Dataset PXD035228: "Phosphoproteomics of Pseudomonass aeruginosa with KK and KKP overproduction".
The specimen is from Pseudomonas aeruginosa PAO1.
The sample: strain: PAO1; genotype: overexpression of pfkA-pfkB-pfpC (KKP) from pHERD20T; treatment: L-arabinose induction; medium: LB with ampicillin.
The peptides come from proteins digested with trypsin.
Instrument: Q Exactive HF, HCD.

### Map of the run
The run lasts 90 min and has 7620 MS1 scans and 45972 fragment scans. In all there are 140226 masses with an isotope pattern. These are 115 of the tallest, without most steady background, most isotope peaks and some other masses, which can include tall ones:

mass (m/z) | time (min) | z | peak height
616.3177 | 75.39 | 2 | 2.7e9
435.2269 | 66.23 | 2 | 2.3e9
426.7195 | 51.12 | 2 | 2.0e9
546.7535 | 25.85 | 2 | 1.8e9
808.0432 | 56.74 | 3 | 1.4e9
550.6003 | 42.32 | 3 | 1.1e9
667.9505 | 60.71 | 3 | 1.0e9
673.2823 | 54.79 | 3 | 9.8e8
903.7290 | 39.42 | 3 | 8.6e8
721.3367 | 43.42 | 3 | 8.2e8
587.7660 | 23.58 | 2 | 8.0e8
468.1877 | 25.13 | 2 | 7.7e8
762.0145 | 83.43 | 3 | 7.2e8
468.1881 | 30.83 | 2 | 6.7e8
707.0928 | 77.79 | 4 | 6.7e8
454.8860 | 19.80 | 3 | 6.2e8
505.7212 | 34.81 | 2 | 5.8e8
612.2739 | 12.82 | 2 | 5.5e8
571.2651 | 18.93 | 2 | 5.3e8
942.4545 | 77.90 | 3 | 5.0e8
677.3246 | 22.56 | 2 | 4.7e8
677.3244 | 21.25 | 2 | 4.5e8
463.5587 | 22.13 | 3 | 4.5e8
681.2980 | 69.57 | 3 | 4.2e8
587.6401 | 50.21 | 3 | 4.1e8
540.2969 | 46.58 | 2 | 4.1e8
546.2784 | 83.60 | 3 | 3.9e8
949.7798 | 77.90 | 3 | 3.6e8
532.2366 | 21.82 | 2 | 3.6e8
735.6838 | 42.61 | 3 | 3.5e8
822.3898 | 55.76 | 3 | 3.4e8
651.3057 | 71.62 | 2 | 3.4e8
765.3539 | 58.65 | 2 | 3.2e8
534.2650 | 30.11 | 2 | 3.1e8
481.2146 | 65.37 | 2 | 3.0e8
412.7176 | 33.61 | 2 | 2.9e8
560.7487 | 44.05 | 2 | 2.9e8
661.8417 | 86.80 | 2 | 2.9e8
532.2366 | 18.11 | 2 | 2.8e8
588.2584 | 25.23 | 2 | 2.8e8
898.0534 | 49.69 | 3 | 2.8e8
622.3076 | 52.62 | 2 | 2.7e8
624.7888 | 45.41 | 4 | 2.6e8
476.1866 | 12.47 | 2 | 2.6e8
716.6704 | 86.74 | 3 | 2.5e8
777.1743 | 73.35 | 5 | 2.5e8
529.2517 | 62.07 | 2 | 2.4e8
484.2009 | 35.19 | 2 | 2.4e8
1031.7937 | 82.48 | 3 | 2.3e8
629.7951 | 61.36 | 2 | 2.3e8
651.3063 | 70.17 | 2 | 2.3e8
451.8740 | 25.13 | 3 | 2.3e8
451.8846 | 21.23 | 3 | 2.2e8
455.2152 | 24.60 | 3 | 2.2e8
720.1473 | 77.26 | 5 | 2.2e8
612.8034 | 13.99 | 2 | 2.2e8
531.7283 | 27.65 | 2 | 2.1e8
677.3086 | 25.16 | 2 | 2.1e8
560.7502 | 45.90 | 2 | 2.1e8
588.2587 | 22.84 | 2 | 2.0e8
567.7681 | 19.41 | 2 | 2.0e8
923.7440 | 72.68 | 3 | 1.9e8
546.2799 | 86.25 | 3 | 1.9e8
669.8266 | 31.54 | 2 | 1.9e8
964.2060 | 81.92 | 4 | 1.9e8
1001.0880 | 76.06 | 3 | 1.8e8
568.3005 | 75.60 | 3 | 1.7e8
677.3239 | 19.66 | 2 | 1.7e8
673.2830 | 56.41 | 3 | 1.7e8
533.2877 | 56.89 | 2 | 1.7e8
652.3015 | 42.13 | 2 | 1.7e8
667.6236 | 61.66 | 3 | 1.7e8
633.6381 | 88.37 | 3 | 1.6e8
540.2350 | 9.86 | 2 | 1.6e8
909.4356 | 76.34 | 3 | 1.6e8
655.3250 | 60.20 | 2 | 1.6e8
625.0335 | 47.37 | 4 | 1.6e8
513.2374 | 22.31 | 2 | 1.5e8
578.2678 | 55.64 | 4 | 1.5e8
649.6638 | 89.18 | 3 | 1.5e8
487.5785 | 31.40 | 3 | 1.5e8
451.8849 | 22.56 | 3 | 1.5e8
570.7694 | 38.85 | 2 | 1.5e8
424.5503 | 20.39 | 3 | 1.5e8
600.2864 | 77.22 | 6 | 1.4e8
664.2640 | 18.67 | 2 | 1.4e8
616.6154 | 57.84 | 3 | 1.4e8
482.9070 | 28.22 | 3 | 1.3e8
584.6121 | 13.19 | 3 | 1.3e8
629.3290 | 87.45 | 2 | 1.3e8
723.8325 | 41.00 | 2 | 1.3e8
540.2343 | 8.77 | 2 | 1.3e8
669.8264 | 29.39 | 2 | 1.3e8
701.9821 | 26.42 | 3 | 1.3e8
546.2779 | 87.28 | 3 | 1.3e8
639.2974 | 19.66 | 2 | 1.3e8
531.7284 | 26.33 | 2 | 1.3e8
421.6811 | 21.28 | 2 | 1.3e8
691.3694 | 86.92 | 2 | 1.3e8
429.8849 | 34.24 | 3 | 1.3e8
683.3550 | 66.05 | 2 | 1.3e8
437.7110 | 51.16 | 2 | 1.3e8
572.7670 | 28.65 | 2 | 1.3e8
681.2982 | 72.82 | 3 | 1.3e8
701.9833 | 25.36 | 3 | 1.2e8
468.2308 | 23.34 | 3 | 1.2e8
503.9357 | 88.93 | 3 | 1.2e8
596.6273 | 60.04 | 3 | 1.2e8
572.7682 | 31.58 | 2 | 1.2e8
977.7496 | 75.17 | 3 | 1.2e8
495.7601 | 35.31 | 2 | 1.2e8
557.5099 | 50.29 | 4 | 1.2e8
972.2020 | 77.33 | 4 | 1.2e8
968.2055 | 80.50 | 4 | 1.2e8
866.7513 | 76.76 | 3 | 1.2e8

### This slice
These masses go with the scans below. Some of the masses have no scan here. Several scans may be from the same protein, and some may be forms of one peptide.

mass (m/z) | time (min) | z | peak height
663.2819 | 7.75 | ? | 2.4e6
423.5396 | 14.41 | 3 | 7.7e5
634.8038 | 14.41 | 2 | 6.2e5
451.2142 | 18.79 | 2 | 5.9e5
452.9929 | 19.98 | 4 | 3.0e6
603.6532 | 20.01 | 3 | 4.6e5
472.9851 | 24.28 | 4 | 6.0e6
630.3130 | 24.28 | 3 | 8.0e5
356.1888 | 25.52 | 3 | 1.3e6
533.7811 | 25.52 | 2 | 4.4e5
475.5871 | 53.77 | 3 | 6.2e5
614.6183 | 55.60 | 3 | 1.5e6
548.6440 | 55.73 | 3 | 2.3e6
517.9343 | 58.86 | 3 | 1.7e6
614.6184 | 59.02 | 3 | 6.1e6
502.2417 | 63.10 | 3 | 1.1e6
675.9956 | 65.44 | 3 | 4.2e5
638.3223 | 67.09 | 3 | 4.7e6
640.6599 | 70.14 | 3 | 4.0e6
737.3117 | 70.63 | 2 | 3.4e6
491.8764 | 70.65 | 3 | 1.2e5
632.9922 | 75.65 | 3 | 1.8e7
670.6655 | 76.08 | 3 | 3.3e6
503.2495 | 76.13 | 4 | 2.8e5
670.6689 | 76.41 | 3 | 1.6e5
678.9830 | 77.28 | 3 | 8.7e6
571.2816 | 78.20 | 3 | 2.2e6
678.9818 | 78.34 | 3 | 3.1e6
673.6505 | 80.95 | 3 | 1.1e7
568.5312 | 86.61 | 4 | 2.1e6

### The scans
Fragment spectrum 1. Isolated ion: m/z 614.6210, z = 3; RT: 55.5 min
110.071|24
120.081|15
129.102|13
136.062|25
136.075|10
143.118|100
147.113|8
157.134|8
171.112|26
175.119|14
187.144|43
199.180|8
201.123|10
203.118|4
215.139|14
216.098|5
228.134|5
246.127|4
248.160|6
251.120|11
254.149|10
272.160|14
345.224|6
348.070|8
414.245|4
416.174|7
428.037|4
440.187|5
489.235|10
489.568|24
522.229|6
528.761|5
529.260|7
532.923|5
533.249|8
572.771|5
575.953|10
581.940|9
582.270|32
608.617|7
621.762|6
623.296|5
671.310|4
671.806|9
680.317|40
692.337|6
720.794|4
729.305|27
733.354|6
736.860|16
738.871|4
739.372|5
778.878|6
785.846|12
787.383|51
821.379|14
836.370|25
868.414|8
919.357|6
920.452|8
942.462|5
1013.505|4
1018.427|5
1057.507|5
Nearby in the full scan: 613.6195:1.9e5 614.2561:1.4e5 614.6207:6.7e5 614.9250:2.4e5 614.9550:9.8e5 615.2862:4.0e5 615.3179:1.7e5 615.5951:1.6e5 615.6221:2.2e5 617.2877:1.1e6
Identified fragments: y1 = 175.119, y3 = 345.224, y7 = 919.357, y8 = 1018.427, y10²⁺ = 621.762, y12²⁺ = 729.305, y13²⁺ = 785.846, y14²⁺ = 836.370, b2 = 171.112, b3 = 272.160, y4-H3PO4 = 414.245, y6-H3PO4 = 692.337, y7-H3PO4 = 821.379, y8-H3PO4 = 920.452, y9-H3PO4 = 1057.507, y9-H3PO4²⁺ = 529.260, y10-H3PO4²⁺ = 572.771, y11-H3PO4²⁺ = 623.296, y12-H3PO4²⁺ = 680.317, y12-NH3²⁺ = 720.794, y13-H3PO4²⁺ = 736.860, y14-H3PO4²⁺ = 787.383, b3-H2O = 254.149, a2 = 143.118, precursor-H2O³⁺ = 608.617, internal-IT-CO = 187.144, internal-IT = 215.139, internal-NT = 216.098, internal-IN = 228.134, internal-NTSH = 440.187, immonium H = 110.071, immonium Y = 136.075
Putative IDs:
1. GITINTSHVEYDS(+79.97)AVR	99%
From: Elongation factor Tu (tufA, P09591)

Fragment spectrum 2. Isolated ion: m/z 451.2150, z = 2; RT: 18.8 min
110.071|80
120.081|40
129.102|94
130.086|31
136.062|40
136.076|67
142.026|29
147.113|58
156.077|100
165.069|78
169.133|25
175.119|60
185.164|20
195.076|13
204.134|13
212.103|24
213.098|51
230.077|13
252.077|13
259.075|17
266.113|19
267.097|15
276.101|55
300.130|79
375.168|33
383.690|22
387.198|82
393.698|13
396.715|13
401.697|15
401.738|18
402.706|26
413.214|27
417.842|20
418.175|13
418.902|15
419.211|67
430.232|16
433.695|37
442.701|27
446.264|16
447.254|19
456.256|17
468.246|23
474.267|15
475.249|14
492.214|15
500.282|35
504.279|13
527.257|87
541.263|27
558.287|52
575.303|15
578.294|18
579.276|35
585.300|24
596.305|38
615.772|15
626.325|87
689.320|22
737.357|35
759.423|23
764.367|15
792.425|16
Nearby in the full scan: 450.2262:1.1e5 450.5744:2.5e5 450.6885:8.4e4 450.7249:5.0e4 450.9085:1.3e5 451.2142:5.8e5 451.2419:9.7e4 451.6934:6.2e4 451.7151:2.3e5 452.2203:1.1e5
Identified fragments: y1 = 156.077, y2 = 213.098, y3 = 300.130, y4 = 413.214, y5 = 527.257, y6 = 626.325, b2 = 276.101, b3 = 375.168, y7-NH3 = 737.357, b2-CH4SO = 212.103, b2-NH3 = 259.075, precursor-CH4SO²⁺ = 419.211, precursor-NH3²⁺ = 442.701, immonium H = 110.071
Putative IDs:
1. M(+15.99)QVNISGH	99%
From: Ribosome hibernation promoting factor (PA4463, Q9HVV5)

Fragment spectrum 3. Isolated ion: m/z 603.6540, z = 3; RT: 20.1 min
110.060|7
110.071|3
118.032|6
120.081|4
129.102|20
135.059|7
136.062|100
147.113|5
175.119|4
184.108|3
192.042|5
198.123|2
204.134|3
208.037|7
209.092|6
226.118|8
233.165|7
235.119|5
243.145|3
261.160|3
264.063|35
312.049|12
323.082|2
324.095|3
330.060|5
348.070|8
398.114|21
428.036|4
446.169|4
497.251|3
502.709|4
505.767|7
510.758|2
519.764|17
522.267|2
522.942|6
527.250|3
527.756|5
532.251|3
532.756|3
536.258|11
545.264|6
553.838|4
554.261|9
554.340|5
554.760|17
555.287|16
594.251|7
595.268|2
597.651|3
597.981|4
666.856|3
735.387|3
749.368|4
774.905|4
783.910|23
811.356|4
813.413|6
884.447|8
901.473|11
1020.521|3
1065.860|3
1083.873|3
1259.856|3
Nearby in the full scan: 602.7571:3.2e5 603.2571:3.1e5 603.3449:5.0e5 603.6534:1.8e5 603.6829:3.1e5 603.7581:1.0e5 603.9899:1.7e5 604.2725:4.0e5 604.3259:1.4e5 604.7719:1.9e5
Identified fragments: y1 = 147.113, y2 = 204.134, y5 = 555.287, y7 = 749.368, y10 = 1020.521, y10²⁺ = 510.758, y13²⁺ = 666.856, y14²⁺ = 735.387, y15²⁺ = 783.910, y15³⁺ = 522.942, b2 = 243.145, y1-H2O = 129.102, y15-H2O²⁺ = 774.905, b2-NH3 = 226.118, precursor-H2O³⁺ = 597.651, precursor-NH3³⁺ = 597.981, immonium H = 110.071
Putative IDs:
1. NKPHVNVGTIGHVDHGK	99%
From: Elongation factor Tu (tufA, P09591)

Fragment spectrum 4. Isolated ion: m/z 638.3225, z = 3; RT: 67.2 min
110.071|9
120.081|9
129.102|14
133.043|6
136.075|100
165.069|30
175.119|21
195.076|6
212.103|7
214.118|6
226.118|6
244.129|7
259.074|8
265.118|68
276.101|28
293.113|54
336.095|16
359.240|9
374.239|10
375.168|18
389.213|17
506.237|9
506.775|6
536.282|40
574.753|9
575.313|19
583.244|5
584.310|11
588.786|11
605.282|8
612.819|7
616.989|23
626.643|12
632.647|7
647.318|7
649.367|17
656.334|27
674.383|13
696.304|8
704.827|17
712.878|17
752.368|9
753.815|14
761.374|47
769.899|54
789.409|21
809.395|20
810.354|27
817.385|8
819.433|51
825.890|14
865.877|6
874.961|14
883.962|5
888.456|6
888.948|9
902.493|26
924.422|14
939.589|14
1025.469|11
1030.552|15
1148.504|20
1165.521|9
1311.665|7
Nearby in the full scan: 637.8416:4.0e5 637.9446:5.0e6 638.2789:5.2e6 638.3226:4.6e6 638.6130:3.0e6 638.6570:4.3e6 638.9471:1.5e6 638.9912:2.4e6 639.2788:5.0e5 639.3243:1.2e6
Compared with scan 2, this peptide measures about 1011.53 Da heavier. Recurring here: that scan's b2 and b3. Moved by the same mass: that scan's y3 to 1311.665 (y12 here).
Identified fragments: y1 = 175.119, y3 = 359.240, y5 = 575.313, y6 = 674.383, y7 = 789.409, y8 = 902.493, y9 = 1030.552, y10²⁺ = 584.310, y11²⁺ = 612.819, y12 = 1311.665, y12²⁺ = 656.334, y13²⁺ = 712.878, y14²⁺ = 769.899, y15²⁺ = 819.433, b2 = 276.101, b3 = 375.168, b9²⁺ = 506.237, y9-H2O²⁺ = 506.775, b2-CH4SO = 212.103, b2-NH3 = 259.074, precursor-CH4SO³⁺ = 616.989, precursor-NH3³⁺ = 632.647, immonium H = 110.071
Putative IDs:
1. M(+15.99)QVNISGHQLDVTDALR	99%
From: Ribosome hibernation promoting factor (PA4463, Q9HVV5)

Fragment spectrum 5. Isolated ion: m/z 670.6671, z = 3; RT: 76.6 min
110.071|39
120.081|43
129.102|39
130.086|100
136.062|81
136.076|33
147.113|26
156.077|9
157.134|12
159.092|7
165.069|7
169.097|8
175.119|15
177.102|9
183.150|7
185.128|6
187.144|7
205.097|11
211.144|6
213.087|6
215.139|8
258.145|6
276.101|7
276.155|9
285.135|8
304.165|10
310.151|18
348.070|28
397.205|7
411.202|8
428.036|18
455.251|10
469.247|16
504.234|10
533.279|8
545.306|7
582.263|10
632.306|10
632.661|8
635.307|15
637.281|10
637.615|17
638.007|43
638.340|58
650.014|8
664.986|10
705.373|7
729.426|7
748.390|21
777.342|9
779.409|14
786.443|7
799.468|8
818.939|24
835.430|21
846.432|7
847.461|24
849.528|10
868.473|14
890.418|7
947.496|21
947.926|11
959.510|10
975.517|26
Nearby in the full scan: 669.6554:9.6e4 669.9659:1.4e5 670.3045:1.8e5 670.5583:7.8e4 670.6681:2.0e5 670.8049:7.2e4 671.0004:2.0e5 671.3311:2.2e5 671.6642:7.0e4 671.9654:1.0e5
Identified fragments: y1 = 147.113, y2 = 276.155, y5 = 635.307, y6 = 748.390, y7 = 847.461, y8 = 975.517, b2 = 285.135, b9²⁺ = 582.263, y1-H2O = 129.102, y1-NH3 = 130.086, y2-H2O = 258.145, b8-H3PO4²⁺ = 469.247, b9-H3PO4²⁺ = 533.279, precursor-H3PO4³⁺ = 638.007, precursor-NH3³⁺ = 664.986, immonium H = 110.071, immonium F = 120.081, precursor-H3PO4³⁺ isotope = 638.340
Putative IDs:
1. HFDKIT(+79.97)NVQVIMEVEK	90%
From: Ribosome hibernation promoting factor (PA4463, Q9HVV5)

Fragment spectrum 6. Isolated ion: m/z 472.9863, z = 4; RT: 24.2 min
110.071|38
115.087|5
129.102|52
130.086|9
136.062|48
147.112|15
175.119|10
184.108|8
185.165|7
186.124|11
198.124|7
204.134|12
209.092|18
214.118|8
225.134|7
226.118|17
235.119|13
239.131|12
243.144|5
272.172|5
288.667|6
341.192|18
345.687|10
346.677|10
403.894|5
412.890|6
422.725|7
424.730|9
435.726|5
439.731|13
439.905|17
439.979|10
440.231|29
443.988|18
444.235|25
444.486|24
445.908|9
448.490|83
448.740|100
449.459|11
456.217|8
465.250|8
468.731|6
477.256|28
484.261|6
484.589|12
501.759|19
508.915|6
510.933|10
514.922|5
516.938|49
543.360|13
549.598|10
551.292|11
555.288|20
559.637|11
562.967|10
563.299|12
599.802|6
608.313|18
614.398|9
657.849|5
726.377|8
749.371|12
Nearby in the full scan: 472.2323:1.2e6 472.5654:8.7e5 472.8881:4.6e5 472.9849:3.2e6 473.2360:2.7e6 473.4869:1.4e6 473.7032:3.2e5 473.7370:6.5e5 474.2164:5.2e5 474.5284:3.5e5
Compared with scan 3, the neutral mass is about 79.98 Da heavier. Shared peaks include scan 3's b2, y1, y2, y5 and y7. Moved by the same mass, divided by the ion's charge: that scan's y15³⁺ to 549.598.
Identified fragments: y1 = 147.112, y2 = 204.134, y3 = 341.192, y4 = 456.217, y5 = 555.288, y6²⁺ = 346.677, y7 = 749.371, y15³⁺ = 549.598, b2 = 243.144, b4 = 477.256, b4²⁺ = 239.131, b5²⁺ = 288.667, b6²⁺ = 345.687, y1-H2O = 129.102, y1-NH3 = 130.086, y2-H2O = 186.124, y8-H2O²⁺ = 422.725, y10-H3PO4²⁺ = 501.759, y11-H3PO4²⁺ = 551.292, y12-H3PO4²⁺ = 608.313, y13-H3PO4²⁺ = 657.849, y14-H3PO4²⁺ = 726.377, b2-H2O = 225.134, b2-NH3 = 226.118, b9-H3PO4²⁺ = 465.250, precursor-H3PO4⁴⁺ = 448.490, precursor-NH3⁴⁺ = 468.731, immonium H = 110.071, precursor-H3PO4⁴⁺ isotope = 448.740
Putative IDs:
1. NKPHVNVGT(+79.97)IGHVDHGK	99%
From: Elongation factor Tu (tufA, P09591)

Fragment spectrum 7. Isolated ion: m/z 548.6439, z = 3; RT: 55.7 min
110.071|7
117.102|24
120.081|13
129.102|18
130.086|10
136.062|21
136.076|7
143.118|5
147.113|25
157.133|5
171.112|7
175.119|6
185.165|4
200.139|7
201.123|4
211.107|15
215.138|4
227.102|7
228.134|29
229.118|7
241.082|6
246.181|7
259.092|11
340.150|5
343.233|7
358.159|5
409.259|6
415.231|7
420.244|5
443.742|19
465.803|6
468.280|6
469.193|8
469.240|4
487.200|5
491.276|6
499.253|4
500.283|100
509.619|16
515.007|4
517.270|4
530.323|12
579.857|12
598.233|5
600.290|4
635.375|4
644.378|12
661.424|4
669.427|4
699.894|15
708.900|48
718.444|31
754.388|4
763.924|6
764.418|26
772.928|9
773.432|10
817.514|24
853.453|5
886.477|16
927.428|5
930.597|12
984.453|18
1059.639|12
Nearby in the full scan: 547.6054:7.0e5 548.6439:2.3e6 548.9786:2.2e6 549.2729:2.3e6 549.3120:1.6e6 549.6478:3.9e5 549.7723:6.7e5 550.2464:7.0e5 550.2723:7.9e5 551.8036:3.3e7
Identified fragments: y1 = 147.113, y4 = 420.244, y6 = 661.424, y7 = 718.444, y8 = 817.514, y8²⁺ = 409.259, y9 = 930.597, y9²⁺ = 465.803, y10 = 1059.639, y10²⁺ = 530.323, y11²⁺ = 579.857, y12²⁺ = 644.378, y13²⁺ = 708.900, y14²⁺ = 772.928, b2 = 228.134, y1-H2O = 129.102, y1-NH3 = 130.086, y12-H2O²⁺ = 635.375, y13-H2O²⁺ = 699.894, y14-H2O²⁺ = 763.924, y14-NH3²⁺ = 764.418, b2-NH3 = 211.107, b3-NH3 = 340.150, b4-NH3 = 469.193, a2 = 200.139, internal-GI-CO = 143.118, internal-GI = 171.112, internal-EV-CO = 201.123, internal-EV = 229.118, internal-EE-H2O = 241.082, internal-EE = 259.092, internal-EEV = 358.159, internal-EEVE = 487.200, y14²⁺ isotope = 773.432
Putative IDs:
1. VQEEVEIVGIKATTK	99%
From: Elongation factor Tu (tufA, P09591)

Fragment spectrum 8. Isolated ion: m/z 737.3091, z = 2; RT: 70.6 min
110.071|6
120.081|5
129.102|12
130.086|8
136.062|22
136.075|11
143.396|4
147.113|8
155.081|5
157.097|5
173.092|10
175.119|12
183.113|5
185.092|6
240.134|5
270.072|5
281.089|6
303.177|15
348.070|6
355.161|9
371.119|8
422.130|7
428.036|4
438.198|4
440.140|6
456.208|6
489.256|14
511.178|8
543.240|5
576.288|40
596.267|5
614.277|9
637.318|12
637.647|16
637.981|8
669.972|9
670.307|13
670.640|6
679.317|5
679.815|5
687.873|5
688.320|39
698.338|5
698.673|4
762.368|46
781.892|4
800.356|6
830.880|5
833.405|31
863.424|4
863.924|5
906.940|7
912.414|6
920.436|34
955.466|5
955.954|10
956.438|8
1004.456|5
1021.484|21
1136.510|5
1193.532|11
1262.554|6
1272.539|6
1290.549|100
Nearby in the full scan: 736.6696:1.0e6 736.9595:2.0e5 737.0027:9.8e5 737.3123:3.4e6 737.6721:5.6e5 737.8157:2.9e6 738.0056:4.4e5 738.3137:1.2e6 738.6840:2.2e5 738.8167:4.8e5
Identified fragments: y1 = 175.119, y3 = 303.177, y4 = 489.256, y5 = 576.288, y6 = 762.368, y7 = 833.405, y8 = 920.436, y9 = 1021.484, y10 = 1136.510, y11 = 1193.532, b2 = 281.089, y9-NH3 = 1004.456, y12-H3PO4 = 1262.554, b2-H3PO4 = 183.113, b3-H3PO4 = 240.134, b4-H3PO4 = 355.161, b5-H3PO4 = 456.208, b6-H3PO4 = 543.240, b7-H3PO4 = 614.277, b8-H3PO4 = 800.356, precursor-H3PO4²⁺ = 688.320
Putative IDs:
1. LS(+79.97)GDTSAWSWGAR	99%
From: Autotransporter domain-containing protein (PA0328, Q9I6G3)

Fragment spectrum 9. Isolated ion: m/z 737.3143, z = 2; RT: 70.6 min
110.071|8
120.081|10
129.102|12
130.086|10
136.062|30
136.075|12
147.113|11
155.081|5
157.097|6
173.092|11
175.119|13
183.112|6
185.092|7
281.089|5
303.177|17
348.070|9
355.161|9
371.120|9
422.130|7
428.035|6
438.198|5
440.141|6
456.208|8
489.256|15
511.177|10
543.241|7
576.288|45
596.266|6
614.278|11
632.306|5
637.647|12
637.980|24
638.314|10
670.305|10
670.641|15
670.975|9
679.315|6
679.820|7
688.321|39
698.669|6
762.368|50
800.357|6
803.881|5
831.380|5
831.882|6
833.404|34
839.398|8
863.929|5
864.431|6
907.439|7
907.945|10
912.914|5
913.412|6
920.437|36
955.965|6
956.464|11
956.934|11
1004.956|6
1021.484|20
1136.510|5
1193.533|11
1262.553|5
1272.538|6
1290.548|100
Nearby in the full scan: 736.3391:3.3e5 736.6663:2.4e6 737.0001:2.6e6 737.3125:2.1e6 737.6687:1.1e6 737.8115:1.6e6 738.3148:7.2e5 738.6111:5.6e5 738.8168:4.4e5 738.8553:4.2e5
Same precursor as scan 8 and at about the same time. The peaks in common include that scan's y4, y5, y6, y7, y8, y9, y10 and y11.
Identified fragments: y1 = 175.119, y3 = 303.177, y4 = 489.256, y5 = 576.288, y6 = 762.368, y7 = 833.404, y8 = 920.437, y9 = 1021.484, y10 = 1136.510, y11 = 1193.533, b2 = 281.089, y12-H3PO4 = 1262.553, b2-H3PO4 = 183.112, b4-H3PO4 = 355.161, b5-H3PO4 = 456.208, b6-H3PO4 = 543.241, b7-H3PO4 = 614.278, b8-H3PO4 = 800.357, precursor-H3PO4²⁺ = 688.321
Putative IDs:
1. LS(+79.97)GDTSAWSWGAR	99%
From: Autotransporter domain-containing protein (PA0328, Q9I6G3)

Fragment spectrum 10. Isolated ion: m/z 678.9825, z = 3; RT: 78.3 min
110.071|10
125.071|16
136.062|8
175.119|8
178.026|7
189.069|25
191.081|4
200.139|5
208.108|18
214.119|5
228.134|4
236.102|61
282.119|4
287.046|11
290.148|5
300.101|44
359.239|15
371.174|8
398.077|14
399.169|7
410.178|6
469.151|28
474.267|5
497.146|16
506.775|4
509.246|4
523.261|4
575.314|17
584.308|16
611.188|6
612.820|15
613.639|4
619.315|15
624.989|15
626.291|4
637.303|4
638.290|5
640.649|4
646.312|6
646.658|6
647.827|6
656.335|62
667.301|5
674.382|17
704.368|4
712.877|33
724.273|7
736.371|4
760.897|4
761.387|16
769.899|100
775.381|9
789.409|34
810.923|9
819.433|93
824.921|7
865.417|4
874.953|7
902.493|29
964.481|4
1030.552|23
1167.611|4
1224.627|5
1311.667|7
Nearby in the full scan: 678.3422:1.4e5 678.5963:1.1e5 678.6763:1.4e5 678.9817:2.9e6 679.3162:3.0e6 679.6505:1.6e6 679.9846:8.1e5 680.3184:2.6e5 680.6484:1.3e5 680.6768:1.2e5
Relative to scan 4, this peptide measures about 121.98 Da heavier. Recurring here: that scan's y3, y5, y6, y7, y8, y9, y10²⁺ and y11²⁺.
Identified fragments: y1 = 175.119, y3 = 359.239, y4 = 474.267, y5 = 575.314, y6 = 674.382, y7 = 789.409, y8 = 902.493, y9 = 1030.552, y10 = 1167.611, y10²⁺ = 584.308, y11 = 1224.627, y11²⁺ = 612.820, y9-H2O²⁺ = 506.775, y14-H3PO4²⁺ = 760.897, b2-H2O = 300.101, b3-H2O = 399.169, b5-H2O = 626.291, immonium H = 110.071
Putative IDs:
1. (+42.01)-M(+15.99)QVNIS(+79.97)GHQLDVTDALR	99%
From: Ribosome hibernation promoting factor (PA4463, Q9HVV5)

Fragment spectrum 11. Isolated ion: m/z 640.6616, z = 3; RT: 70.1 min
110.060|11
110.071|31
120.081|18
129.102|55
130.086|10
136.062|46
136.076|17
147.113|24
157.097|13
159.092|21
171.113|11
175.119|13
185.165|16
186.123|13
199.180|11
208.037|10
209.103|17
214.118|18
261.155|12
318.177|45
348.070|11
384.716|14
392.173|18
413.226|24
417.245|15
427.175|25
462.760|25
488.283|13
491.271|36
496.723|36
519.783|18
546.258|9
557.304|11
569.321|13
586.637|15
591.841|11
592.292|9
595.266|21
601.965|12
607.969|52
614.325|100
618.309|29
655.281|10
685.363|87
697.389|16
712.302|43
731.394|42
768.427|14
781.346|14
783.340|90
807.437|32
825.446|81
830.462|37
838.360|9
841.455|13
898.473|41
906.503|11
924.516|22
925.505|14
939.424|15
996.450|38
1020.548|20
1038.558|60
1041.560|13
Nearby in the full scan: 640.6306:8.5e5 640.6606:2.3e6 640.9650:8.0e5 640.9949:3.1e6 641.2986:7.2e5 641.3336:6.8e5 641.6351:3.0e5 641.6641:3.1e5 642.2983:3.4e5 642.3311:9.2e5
Identified fragments: y1 = 147.113, y3 = 261.155, y4 = 318.177, y5 = 417.245, y6 = 488.283, y7 = 655.281, y8 = 712.302, y9 = 783.340, y9²⁺ = 392.173, y11 = 939.424, y12 = 996.450, b8 = 697.389, b9 = 768.427, b10 = 825.446, b11 = 924.516, b13 = 1038.558, y1-H2O = 129.102, y1-NH3 = 130.086, y2-H2O = 186.123, y7-H3PO4 = 557.304, y8-H3PO4 = 614.325, y9-H3PO4 = 685.363, y11-H3PO4 = 841.455, y12-H3PO4 = 898.473, b10-H2O = 807.437, b11-H2O = 906.503, b13-H2O = 1020.548, a2 = 171.113, internal-GV = 157.097, internal-GVG = 214.118
Putative IDs:
1. TPIGSIAGAGVGGVAGS(+79.97)AVGGGK	98%
From: Glycine zipper 2TM domain-containing protein (PA1053, Q9I4S1)

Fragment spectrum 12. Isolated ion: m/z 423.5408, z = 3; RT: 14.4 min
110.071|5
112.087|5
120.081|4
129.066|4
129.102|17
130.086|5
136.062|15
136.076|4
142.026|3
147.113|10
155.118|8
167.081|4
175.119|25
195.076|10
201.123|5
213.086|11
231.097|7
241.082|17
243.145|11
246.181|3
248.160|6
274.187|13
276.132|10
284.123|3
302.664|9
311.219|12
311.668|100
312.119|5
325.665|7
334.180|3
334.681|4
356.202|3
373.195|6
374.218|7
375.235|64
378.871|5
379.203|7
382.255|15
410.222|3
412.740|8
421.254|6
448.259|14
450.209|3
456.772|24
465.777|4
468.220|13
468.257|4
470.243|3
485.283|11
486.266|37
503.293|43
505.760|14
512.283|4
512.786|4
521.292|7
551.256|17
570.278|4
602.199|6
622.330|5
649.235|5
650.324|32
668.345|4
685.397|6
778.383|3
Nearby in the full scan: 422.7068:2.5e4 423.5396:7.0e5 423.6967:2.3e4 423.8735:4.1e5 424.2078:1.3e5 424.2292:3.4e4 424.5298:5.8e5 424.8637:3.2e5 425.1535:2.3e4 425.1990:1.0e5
Identified fragments: y1 = 175.119, y2 = 274.187, y3 = 375.235, y4 = 503.293, y7²⁺ = 470.243, y8²⁺ = 505.760, y9²⁺ = 570.278, y4-H2O = 485.283, y4-NH3 = 486.266, y4-H2O²⁺ = 243.145, y6-H3PO4 = 685.397, y7-H3PO4²⁺ = 421.254, y8-H3PO4²⁺ = 456.772, y9-H3PO4²⁺ = 521.292, b2-H2O = 241.082, b3-H2O = 312.119, b4-H2O = 468.220, b5-H2O = 649.235, a2 = 231.097, internal-TV = 201.123, immonium R-NH3 = 112.087
Putative IDs:
1. EEART(+79.97)VQTVR	99%
From: Glycine zipper 2TM domain-containing protein (PA1053, Q9I4S1)

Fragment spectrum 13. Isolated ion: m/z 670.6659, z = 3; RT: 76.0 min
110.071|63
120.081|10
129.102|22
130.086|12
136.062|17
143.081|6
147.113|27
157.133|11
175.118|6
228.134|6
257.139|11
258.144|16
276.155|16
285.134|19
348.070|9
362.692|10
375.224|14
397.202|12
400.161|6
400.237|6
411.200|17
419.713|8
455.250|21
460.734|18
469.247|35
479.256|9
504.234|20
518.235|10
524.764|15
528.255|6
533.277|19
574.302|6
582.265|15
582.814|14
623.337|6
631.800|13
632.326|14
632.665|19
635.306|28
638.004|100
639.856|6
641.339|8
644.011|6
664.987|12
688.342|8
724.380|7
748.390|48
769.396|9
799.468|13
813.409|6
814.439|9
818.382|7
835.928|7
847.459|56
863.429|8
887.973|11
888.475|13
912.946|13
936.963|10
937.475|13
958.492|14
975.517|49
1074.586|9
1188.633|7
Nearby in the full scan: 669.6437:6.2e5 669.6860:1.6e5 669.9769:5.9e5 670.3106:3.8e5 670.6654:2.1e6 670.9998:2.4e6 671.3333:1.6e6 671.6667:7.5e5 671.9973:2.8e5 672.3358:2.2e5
The same precursor as scan 5. Recurring here: that scan's b2, b9²⁺, y1, y2, y5, y6, y7 and y8.
Identified fragments: y1 = 147.113, y2 = 276.155, y3 = 375.224, y5 = 635.306, y6 = 748.390, y7 = 847.459, y8 = 975.517, y9 = 1074.586, y10 = 1188.633, y14²⁺ = 863.429, y15²⁺ = 936.963, b2 = 285.134, b3 = 400.161, b4 = 528.255, b5 = 641.339, b8²⁺ = 518.235, b9²⁺ = 582.265, b10²⁺ = 631.800, b11²⁺ = 688.342, b13²⁺ = 818.382, y1-H2O = 129.102, y1-NH3 = 130.086, y2-H2O = 258.144, y8-NH3 = 958.492, y8-H2O²⁺ = 479.256, y14-H3PO4²⁺ = 814.439, y15-H3PO4²⁺ = 887.973, b6-H3PO4 = 724.380, b6-H3PO4²⁺ = 362.692, b7-H3PO4²⁺ = 419.713, b8-H3PO4²⁺ = 469.247, b9-H3PO4²⁺ = 533.277, b10-H3PO4²⁺ = 582.814, b13-H3PO4²⁺ = 769.396, a2 = 257.139, precursor-H3PO4³⁺ = 638.004, precursor-NH3³⁺ = 664.987, internal-VQ = 228.134, immonium H = 110.071, immonium F = 120.081, y15-H3PO4²⁺ isotope = 888.475
Putative IDs:
1. HFDKIT(+79.97)NVQVIMEVEK	99%
From: Ribosome hibernation promoting factor (PA4463, Q9HVV5)

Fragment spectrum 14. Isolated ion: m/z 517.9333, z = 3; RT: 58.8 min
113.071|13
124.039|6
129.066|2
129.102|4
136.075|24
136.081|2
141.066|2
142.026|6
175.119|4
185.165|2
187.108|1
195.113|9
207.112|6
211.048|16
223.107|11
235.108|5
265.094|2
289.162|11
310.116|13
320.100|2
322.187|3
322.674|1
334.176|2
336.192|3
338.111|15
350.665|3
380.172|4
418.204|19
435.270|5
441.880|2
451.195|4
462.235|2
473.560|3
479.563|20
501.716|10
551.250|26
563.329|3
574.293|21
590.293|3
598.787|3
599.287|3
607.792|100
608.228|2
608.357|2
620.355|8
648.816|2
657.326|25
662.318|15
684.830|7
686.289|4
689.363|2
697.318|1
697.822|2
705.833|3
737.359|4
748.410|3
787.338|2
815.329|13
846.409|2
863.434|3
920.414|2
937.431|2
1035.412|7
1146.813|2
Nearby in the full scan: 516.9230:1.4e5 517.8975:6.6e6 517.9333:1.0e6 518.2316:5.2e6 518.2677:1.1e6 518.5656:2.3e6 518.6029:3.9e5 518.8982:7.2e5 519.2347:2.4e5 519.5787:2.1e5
Identified fragments: y1 = 175.119, y2 = 322.187, y3 = 435.270, y4 = 563.329, y5 = 620.355, y6 = 748.410, y7 = 863.434, b2 = 235.108, b3 = 334.176, b4 = 462.235, b5 = 590.293, b6 = 689.363, y7-NH3 = 846.409, a2 = 207.112, immonium Y = 136.075
Putative IDs:
1. AYVQQVDQGQIFR	90%
From: Glycine zipper 2TM domain-containing protein (PA1053, Q9I4S1)

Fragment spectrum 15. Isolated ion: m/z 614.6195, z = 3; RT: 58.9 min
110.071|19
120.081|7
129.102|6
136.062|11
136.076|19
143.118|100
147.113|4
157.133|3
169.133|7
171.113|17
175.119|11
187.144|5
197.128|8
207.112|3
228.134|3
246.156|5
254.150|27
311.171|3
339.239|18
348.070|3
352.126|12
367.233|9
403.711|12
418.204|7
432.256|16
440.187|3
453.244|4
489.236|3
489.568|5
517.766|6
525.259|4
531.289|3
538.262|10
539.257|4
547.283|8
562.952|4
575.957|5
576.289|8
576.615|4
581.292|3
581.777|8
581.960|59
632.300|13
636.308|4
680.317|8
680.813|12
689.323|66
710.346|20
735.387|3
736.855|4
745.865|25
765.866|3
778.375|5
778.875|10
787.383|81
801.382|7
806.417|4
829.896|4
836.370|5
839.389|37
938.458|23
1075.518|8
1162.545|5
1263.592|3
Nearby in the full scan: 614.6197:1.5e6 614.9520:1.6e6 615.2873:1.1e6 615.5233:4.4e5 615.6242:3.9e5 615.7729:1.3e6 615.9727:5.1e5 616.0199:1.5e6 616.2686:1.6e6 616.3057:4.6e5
Same precursor as scan 1, but 3 min later. A modification may sit on another residue here, which would move the fragments between the two sites. The peaks in common include scan 1's b2, y1 and y14²⁺.
Identified fragments: y1 = 175.119, y4 = 432.256, y5 = 547.283, y6 = 710.346, y7 = 839.389, y8 = 938.458, y9 = 1075.518, y9²⁺ = 538.262, y10 = 1162.545, y10²⁺ = 581.777, y11 = 1263.592, y11²⁺ = 632.300, y12²⁺ = 689.323, y13²⁺ = 745.865, y14²⁺ = 836.370, b2 = 171.113, b3 = 352.126, y12-H2O²⁺ = 680.317, y12-NH3²⁺ = 680.813, y13-H2O²⁺ = 736.855, y14-H3PO4²⁺ = 787.383, b3-H3PO4 = 254.150, b4-H3PO4 = 367.233, b8-H3PO4 = 806.417, b8-H3PO4²⁺ = 403.711, b9-H3PO4²⁺ = 453.244, b10-H3PO4²⁺ = 517.766, a2 = 143.118, precursor-H3PO4³⁺ = 581.960, internal-IN = 228.134, internal-NTSH = 440.187, immonium H = 110.071, immonium Y = 136.076
Putative IDs:
1. GIT(+79.97)INTSHVEYDSAVR	99%
From: Elongation factor Tu (tufA, P09591)

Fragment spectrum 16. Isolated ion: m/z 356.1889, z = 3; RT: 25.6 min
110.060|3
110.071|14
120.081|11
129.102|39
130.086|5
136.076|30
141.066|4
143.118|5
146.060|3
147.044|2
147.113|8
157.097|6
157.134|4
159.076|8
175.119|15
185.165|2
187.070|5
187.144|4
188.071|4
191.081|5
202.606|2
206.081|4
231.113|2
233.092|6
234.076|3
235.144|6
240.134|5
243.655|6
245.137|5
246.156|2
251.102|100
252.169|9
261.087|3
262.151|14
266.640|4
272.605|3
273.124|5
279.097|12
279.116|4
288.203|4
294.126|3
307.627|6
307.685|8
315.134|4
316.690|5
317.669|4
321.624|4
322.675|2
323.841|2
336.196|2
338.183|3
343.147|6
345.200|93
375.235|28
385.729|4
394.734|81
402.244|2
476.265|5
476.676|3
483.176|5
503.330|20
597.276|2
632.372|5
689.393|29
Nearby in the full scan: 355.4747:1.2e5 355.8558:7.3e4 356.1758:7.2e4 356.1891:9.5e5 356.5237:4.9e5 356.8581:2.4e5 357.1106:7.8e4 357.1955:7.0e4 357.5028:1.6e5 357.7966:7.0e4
Identified fragments: y1 = 175.119, y2 = 262.151, y3 = 375.235, y4 = 503.330, y4²⁺ = 252.169, y5 = 632.372, y5²⁺ = 316.690, y6 = 689.393, y6²⁺ = 345.200, y7²⁺ = 394.734, y8²⁺ = 476.265, b2 = 279.097, y4-NH3²⁺ = 243.655, y5-H2O²⁺ = 307.685, y6-H2O²⁺ = 336.196, y7-H2O²⁺ = 385.729, b2-H2O = 261.087, a2 = 251.102, internal-VG-CO = 129.102, internal-VG = 157.097, internal-GE-CO = 159.076, internal-GE = 187.070, immonium Y = 136.076
Putative IDs:
1. DYVGEKLSR	99%
From: Ribosome hibernation promoting factor (PA4463, Q9HVV5)

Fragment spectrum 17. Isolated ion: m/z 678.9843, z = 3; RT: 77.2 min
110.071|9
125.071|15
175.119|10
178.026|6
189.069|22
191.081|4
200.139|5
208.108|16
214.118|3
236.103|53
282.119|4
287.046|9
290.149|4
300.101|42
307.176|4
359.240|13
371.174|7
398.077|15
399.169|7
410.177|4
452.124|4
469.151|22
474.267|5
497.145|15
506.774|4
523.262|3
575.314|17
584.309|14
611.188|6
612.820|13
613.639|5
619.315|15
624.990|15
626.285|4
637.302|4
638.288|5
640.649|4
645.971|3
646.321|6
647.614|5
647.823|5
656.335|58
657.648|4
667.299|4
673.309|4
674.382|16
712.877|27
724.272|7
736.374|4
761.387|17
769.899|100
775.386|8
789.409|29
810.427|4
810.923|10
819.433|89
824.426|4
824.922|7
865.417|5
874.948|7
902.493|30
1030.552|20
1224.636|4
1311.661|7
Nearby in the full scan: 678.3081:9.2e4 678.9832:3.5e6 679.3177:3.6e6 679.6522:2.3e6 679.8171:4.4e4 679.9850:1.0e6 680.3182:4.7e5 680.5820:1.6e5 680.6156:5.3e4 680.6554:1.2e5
Same precursor as scan 10. Shared peaks include scan 10's y5, y6, y7, y8, y9, y10²⁺, y11 and y11²⁺.
Identified fragments: y1 = 175.119, y3 = 359.240, y4 = 474.267, y5 = 575.314, y6 = 674.382, y7 = 789.409, y8 = 902.493, y9 = 1030.552, y10²⁺ = 584.309, y11 = 1224.636, y11²⁺ = 612.820, y9-H2O²⁺ = 506.774, y15-H3PO4²⁺ = 810.427, b2-H2O = 300.101, b3-H2O = 399.169, precursor-H3PO4³⁺ = 646.321, precursor-CH4SO³⁺ = 657.648, precursor-NH3³⁺ = 673.309, immonium H = 110.071
Putative IDs:
1. (+42.01)-M(+15.99)QVNIS(+79.97)GHQLDVTDALR	99%
From: Ribosome hibernation promoting factor (PA4463, Q9HVV5)

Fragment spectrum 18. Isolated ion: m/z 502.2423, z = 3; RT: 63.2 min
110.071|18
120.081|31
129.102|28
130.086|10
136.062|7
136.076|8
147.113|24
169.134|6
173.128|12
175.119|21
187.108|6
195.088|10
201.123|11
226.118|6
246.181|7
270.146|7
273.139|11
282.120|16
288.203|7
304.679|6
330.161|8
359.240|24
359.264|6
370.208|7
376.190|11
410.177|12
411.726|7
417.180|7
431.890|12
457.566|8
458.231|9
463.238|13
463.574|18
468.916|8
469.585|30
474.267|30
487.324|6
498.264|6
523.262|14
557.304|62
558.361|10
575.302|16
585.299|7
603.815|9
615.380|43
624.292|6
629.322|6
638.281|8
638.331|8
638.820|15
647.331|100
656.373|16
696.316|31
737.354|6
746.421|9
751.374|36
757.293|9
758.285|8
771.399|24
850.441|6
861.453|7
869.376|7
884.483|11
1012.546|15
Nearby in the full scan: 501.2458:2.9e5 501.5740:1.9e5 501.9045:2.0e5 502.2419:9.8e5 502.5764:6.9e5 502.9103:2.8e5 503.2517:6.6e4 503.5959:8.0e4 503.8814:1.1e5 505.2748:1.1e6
Compared with scan 10, this peptide measures about 530.22 Da lighter. Recurring here: that scan's y1, y3 and y4.
Identified fragments: y1 = 175.119, y2 = 288.203, y3 = 359.240, y4 = 474.267, y7 = 869.376, y10²⁺ = 624.292, y12²⁺ = 696.316, b2 = 201.123, b5 = 523.262, b7 = 751.374, b7²⁺ = 376.190, b8 = 850.441, y5-H3PO4 = 557.304, y6-H3PO4 = 656.373, y7-H3PO4 = 771.399, y8-H3PO4 = 884.483, y9-H3PO4 = 1012.546, y10-H3PO4²⁺ = 575.302, y11-H3PO4²⁺ = 603.815, y12-H3PO4²⁺ = 647.331, a2 = 173.128, precursor-H3PO4³⁺ = 469.585, internal-GH = 195.088, internal-SGH = 282.120, internal-SGHQ = 410.177, immonium H = 110.071
Putative IDs:
1. ISGHQLDVT(+79.97)DALR	99%
From: Ribosome hibernation promoting factor (PA4463, Q9HVV5)

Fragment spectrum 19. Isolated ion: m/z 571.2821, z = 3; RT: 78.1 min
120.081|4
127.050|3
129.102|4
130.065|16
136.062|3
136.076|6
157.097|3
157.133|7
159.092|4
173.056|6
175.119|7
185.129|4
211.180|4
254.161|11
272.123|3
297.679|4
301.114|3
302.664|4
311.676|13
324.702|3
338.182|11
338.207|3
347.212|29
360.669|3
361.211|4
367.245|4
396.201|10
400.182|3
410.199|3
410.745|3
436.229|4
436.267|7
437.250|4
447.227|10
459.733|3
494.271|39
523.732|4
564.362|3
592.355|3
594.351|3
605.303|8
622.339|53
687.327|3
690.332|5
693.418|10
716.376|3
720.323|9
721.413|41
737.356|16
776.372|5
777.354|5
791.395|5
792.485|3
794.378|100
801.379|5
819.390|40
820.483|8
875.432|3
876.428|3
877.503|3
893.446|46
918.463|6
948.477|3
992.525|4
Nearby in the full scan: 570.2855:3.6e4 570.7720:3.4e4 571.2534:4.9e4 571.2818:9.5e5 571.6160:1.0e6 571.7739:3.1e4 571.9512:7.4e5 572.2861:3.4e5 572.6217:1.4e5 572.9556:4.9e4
Identified fragments: y1 = 175.119, y2 = 338.182, y3 = 437.250, y4 = 494.271, y6 = 737.356, y7 = 794.378, y8 = 893.446, y8²⁺ = 447.227, b2 = 254.161, b3 = 367.245, b5 = 720.323, b5²⁺ = 360.669, b6 = 819.390, b6²⁺ = 410.199, b7 = 918.463, b7²⁺ = 459.733, y5-NH3 = 605.303, y7-H2O = 776.372, y7-NH3 = 777.354, y8-H2O = 875.432, y8-NH3 = 876.428, b4-H3PO4 = 436.267, b5-H3PO4²⁺ = 311.676, b6-H3PO4 = 721.413, b6-H2O = 801.379, b6-H3PO4²⁺ = 361.211, b7-H3PO4 = 820.483, b7-H3PO4²⁺ = 410.745, b8-H3PO4 = 877.503, a6 = 791.395, internal-VG-CO = 129.102, internal-VG = 157.097, internal-GD = 173.056, internal-VGD = 272.123, internal-GDQ = 301.114, internal-VGDQ = 400.182, immonium Y = 136.076, immonium W = 159.092
Putative IDs:
1. RPLS(+79.97)WVVGDQGVYR	99%
From: NADH-quinone oxidoreductase subunit B (nuoB, Q9I0K0)

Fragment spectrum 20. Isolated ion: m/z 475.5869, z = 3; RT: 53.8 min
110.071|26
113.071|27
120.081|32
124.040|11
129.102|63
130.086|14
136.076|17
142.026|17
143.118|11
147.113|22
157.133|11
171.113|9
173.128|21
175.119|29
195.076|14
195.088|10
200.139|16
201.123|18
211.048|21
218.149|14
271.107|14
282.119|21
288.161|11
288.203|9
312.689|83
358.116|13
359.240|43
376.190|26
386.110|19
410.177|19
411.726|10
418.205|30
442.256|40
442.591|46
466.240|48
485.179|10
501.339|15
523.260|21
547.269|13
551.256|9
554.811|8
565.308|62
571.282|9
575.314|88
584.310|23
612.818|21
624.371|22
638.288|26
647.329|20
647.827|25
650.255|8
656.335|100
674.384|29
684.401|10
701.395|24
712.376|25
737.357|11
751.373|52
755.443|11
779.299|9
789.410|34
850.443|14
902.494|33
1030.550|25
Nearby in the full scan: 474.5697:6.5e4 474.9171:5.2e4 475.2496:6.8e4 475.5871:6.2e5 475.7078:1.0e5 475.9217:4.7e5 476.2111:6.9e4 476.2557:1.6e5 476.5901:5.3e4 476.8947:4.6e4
Compared with scan 18, this peptide measures about 79.97 Da lighter. The peaks in common include that scan's b2, b5, b7, b7²⁺, b8, y1, y2 and y3. Moved by the same mass, divided by the ion's charge: that scan's y7 to 789.410, y10²⁺ to 584.310, y12²⁺ to 656.335.
Identified fragments: y1 = 175.119, y2 = 288.203, y3 = 359.240, y5 = 575.314, y5²⁺ = 288.161, y6 = 674.384, y7 = 789.410, y8 = 902.494, y9 = 1030.550, y10²⁺ = 584.310, y11²⁺ = 612.818, y12²⁺ = 656.335, b2 = 201.123, b5 = 523.260, b7 = 751.373, b7²⁺ = 376.190, b8 = 850.443, y12-H2O²⁺ = 647.329, y12-NH3²⁺ = 647.827, a2 = 173.128, internal-GH = 195.088, internal-SGH = 282.119, internal-SGHQ = 410.177, immonium H = 110.071
Putative IDs:
1. ISGHQLDVTDALR	99%
From: Ribosome hibernation promoting factor (PA4463, Q9HVV5)

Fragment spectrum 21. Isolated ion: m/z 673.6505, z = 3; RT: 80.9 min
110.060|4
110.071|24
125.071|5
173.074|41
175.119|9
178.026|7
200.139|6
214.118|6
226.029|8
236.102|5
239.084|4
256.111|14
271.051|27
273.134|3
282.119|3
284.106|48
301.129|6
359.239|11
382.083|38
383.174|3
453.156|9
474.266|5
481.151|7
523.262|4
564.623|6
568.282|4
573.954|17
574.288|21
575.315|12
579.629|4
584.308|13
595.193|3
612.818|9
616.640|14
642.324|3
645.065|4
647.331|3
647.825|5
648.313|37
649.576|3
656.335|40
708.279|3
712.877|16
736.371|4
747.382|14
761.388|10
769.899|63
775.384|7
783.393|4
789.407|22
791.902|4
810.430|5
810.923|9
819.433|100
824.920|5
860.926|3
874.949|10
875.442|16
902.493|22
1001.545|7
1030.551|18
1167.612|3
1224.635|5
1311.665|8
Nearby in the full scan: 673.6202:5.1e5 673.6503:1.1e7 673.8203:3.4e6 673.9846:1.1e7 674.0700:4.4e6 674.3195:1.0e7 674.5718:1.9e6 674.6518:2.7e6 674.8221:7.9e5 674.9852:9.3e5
Compared with scan 10, this peptide measures about 16.00 Da lighter. Shared peaks include scan 10's y5, y7, y8, y9, y10, y10²⁺, y11 and y11²⁺.
Identified fragments: y1 = 175.119, y3 = 359.239, y4 = 474.266, y5 = 575.315, y7 = 789.407, y8 = 902.493, y9 = 1030.551, y10 = 1167.612, y10²⁺ = 584.308, y11 = 1224.635, y11²⁺ = 612.818, y12-H3PO4²⁺ = 647.331, y15-H3PO4²⁺ = 810.430, b2-H2O = 284.106, b3-H2O = 383.174, immonium H = 110.071
Putative IDs:
1. (+42.01)-MQVNIS(+79.97)GHQLDVTDALR	99%
From: Ribosome hibernation promoting factor (PA4463, Q9HVV5)

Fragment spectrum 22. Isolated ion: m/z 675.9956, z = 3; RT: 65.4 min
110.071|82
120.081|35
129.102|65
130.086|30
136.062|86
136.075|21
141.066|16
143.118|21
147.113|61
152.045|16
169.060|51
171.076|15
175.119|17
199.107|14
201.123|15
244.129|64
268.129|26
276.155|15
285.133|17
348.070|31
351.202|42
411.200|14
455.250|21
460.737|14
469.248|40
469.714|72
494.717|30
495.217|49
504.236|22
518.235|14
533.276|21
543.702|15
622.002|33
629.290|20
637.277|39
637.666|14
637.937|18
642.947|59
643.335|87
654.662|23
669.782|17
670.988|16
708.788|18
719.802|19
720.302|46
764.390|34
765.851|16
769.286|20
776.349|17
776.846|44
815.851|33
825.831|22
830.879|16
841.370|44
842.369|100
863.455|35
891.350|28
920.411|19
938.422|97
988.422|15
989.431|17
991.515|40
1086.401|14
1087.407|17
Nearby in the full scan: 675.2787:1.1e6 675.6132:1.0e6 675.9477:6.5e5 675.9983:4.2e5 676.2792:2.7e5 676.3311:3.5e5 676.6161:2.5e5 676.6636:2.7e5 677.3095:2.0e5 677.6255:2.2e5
Compared with scan 5, the neutral mass is about 15.99 Da heavier. Recurring here: scan 5's b2, y1 and y2. Shifted by that mass: scan 5's y6 to 764.390, y7 to 863.455, y8 to 991.515.
Identified fragments: y1 = 147.113, y2 = 276.155, y6 = 764.390, y7 = 863.455, y8 = 991.515, b2 = 285.133, b8²⁺ = 518.235, y1-H2O = 129.102, y1-NH3 = 130.086, b8-H3PO4²⁺ = 469.248, b9-H3PO4²⁺ = 533.276, precursor-H3PO4³⁺ = 643.335, precursor-CH4SO³⁺ = 654.662, immonium H = 110.071, immonium F = 120.081
Putative IDs:
1. HFDKIT(+79.97)NVQVIM(+15.99)EVEK	90%
From: Ribosome hibernation promoting factor (PA4463, Q9HVV5)

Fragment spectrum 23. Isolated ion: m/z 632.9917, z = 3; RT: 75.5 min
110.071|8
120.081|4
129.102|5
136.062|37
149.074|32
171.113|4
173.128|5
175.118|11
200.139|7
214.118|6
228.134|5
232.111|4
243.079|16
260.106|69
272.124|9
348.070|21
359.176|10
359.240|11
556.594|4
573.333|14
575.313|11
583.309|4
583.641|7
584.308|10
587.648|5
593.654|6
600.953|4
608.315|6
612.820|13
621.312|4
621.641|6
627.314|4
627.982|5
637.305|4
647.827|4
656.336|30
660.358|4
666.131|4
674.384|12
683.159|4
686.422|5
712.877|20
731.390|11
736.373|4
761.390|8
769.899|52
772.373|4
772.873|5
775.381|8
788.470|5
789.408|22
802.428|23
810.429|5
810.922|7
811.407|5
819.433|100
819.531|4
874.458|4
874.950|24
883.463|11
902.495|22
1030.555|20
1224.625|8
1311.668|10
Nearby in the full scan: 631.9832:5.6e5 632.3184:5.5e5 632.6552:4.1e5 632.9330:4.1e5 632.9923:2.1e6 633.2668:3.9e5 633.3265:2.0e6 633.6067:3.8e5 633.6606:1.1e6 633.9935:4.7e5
Relative to scan 4, this peptide measures about 15.99 Da lighter. The peaks in common include that scan's y9, y10²⁺, y11²⁺, y12, y12²⁺, y13²⁺, y14²⁺ and y15²⁺. Moved by the same mass: scan 4's b2 to 260.106, b3 to 359.176.
Identified fragments: y1 = 175.118, y3 = 359.240, y5 = 575.313, y6 = 674.384, y7 = 789.408, y8 = 902.495, y9 = 1030.555, y10²⁺ = 584.308, y11 = 1224.625, y11²⁺ = 612.820, y12 = 1311.668, y12²⁺ = 656.336, y13²⁺ = 712.877, y14²⁺ = 769.899, y15²⁺ = 819.433, y16²⁺ = 883.463, b2 = 260.106, b3 = 359.176, y12-NH3²⁺ = 647.827, y14-NH3²⁺ = 761.390, y15-H2O²⁺ = 810.429, y15-NH3²⁺ = 810.922, y16-H2O²⁺ = 874.458, y16-NH3²⁺ = 874.950, b2-NH3 = 243.079, a2 = 232.111, precursor-NH3³⁺ = 627.314, internal-QV-CO = 200.139, internal-VN = 214.118, internal-QV = 228.134, immonium H = 110.071
Putative IDs:
1. MQVNISGHQLDVTDALR	99%
From: Ribosome hibernation promoting factor (PA4463, Q9HVV5)

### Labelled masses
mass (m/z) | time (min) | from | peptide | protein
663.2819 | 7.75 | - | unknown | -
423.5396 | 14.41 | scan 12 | EEART(+79.97)VQTVR | Glycine zipper 2TM domain-containing protein (Q9I4S1)
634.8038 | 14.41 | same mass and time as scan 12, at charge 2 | EEART(+79.97)VQTVR | Glycine zipper 2TM domain-containing protein (Q9I4S1)
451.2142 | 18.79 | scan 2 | M(+15.99)QVNISGH | Ribosome hibernation promoting factor (Q9HVV5)
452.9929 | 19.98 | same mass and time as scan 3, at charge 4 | NKPHVNVGTIGHVDHGK | tufA
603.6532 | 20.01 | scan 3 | NKPHVNVGTIGHVDHGK | tufA
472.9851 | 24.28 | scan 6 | NKPHVNVGT(+79.97)IGHVDHGK | tufA
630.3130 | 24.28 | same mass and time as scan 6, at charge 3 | NKPHVNVGT(+79.97)IGHVDHGK | tufA
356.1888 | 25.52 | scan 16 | DYVGEKLSR | Ribosome hibernation promoting factor (Q9HVV5)
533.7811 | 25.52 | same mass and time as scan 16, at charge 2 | DYVGEKLSR | Ribosome hibernation promoting factor (Q9HVV5)
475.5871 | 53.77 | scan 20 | ISGHQLDVTDALR | Ribosome hibernation promoting factor (Q9HVV5)
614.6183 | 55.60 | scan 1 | GITINTSHVEYDS(+79.97)AVR | tufA
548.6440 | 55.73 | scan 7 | VQEEVEIVGIKATTK | tufA
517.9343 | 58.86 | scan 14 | AYVQQVDQGQIFR | Glycine zipper 2TM domain-containing protein (Q9I4S1)
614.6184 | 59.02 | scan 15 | GIT(+79.97)INTSHVEYDSAVR | tufA
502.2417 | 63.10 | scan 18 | ISGHQLDVT(+79.97)DALR | Ribosome hibernation promoting factor (Q9HVV5)
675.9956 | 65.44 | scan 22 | HFDKIT(+79.97)NVQVIM(+15.99)EVEK | Ribosome hibernation promoting factor (Q9HVV5)
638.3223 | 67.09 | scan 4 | M(+15.99)QVNISGHQLDVTDALR | Ribosome hibernation promoting factor (Q9HVV5)
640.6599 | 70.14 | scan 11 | TPIGSIAGAGVGGVAGS(+79.97)AVGGGK | Glycine zipper 2TM domain-containing protein (Q9I4S1)
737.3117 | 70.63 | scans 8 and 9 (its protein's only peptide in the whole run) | LS(+79.97)GDTSAWSWGAR | Autotransporter domain-containing protein (Q9I6G3) (rests on one peptide)
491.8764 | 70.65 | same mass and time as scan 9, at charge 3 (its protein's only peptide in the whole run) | LS(+79.97)GDTSAWSWGAR | Autotransporter domain-containing protein (Q9I6G3) (rests on one peptide)
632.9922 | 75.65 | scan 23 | MQVNISGHQLDVTDALR | Ribosome hibernation promoting factor (Q9HVV5)
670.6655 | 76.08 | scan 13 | HFDKIT(+79.97)NVQVIMEVEK | Ribosome hibernation promoting factor (Q9HVV5)
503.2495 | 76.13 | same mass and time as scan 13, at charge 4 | HFDKIT(+79.97)NVQVIMEVEK | Ribosome hibernation promoting factor (Q9HVV5)
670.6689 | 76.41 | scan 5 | HFDKIT(+79.97)NVQVIMEVEK | Ribosome hibernation promoting factor (Q9HVV5)
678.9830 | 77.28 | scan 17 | (+42.01)-M(+15.99)QVNIS(+79.97)GHQLDVTDALR | Ribosome hibernation promoting factor (Q9HVV5)
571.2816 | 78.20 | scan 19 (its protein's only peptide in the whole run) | RPLS(+79.97)WVVGDQGVYR | nuoB (rests on one peptide)
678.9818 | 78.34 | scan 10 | (+42.01)-M(+15.99)QVNIS(+79.97)GHQLDVTDALR | Ribosome hibernation promoting factor (Q9HVV5)
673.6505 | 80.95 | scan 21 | (+42.01)-MQVNIS(+79.97)GHQLDVTDALR | Ribosome hibernation promoting factor (Q9HVV5)
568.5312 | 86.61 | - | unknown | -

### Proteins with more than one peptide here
- Scans 1, 3, 6, 7 and 15: 3 peptides of Elongation factor Tu (tufA, P09591). These scans cover residues 9-25, 60-75 and 242-256 of its 397 residues.
- Scans 2, 4, 5, 10, 13, 16, 17, 18, 20, 21, 22 and 23: 5 peptides of Ribosome hibernation promoting factor (PA4463, Q9HVV5). These scans cover residues 1-26 and 30-45 of its 102 residues.
- Scans 11, 12 and 14: 3 peptides of Glycine zipper 2TM domain-containing protein (PA1053, Q9I4S1). These scans cover residues 33-42, 59-81 and 124-136 of its 154 residues.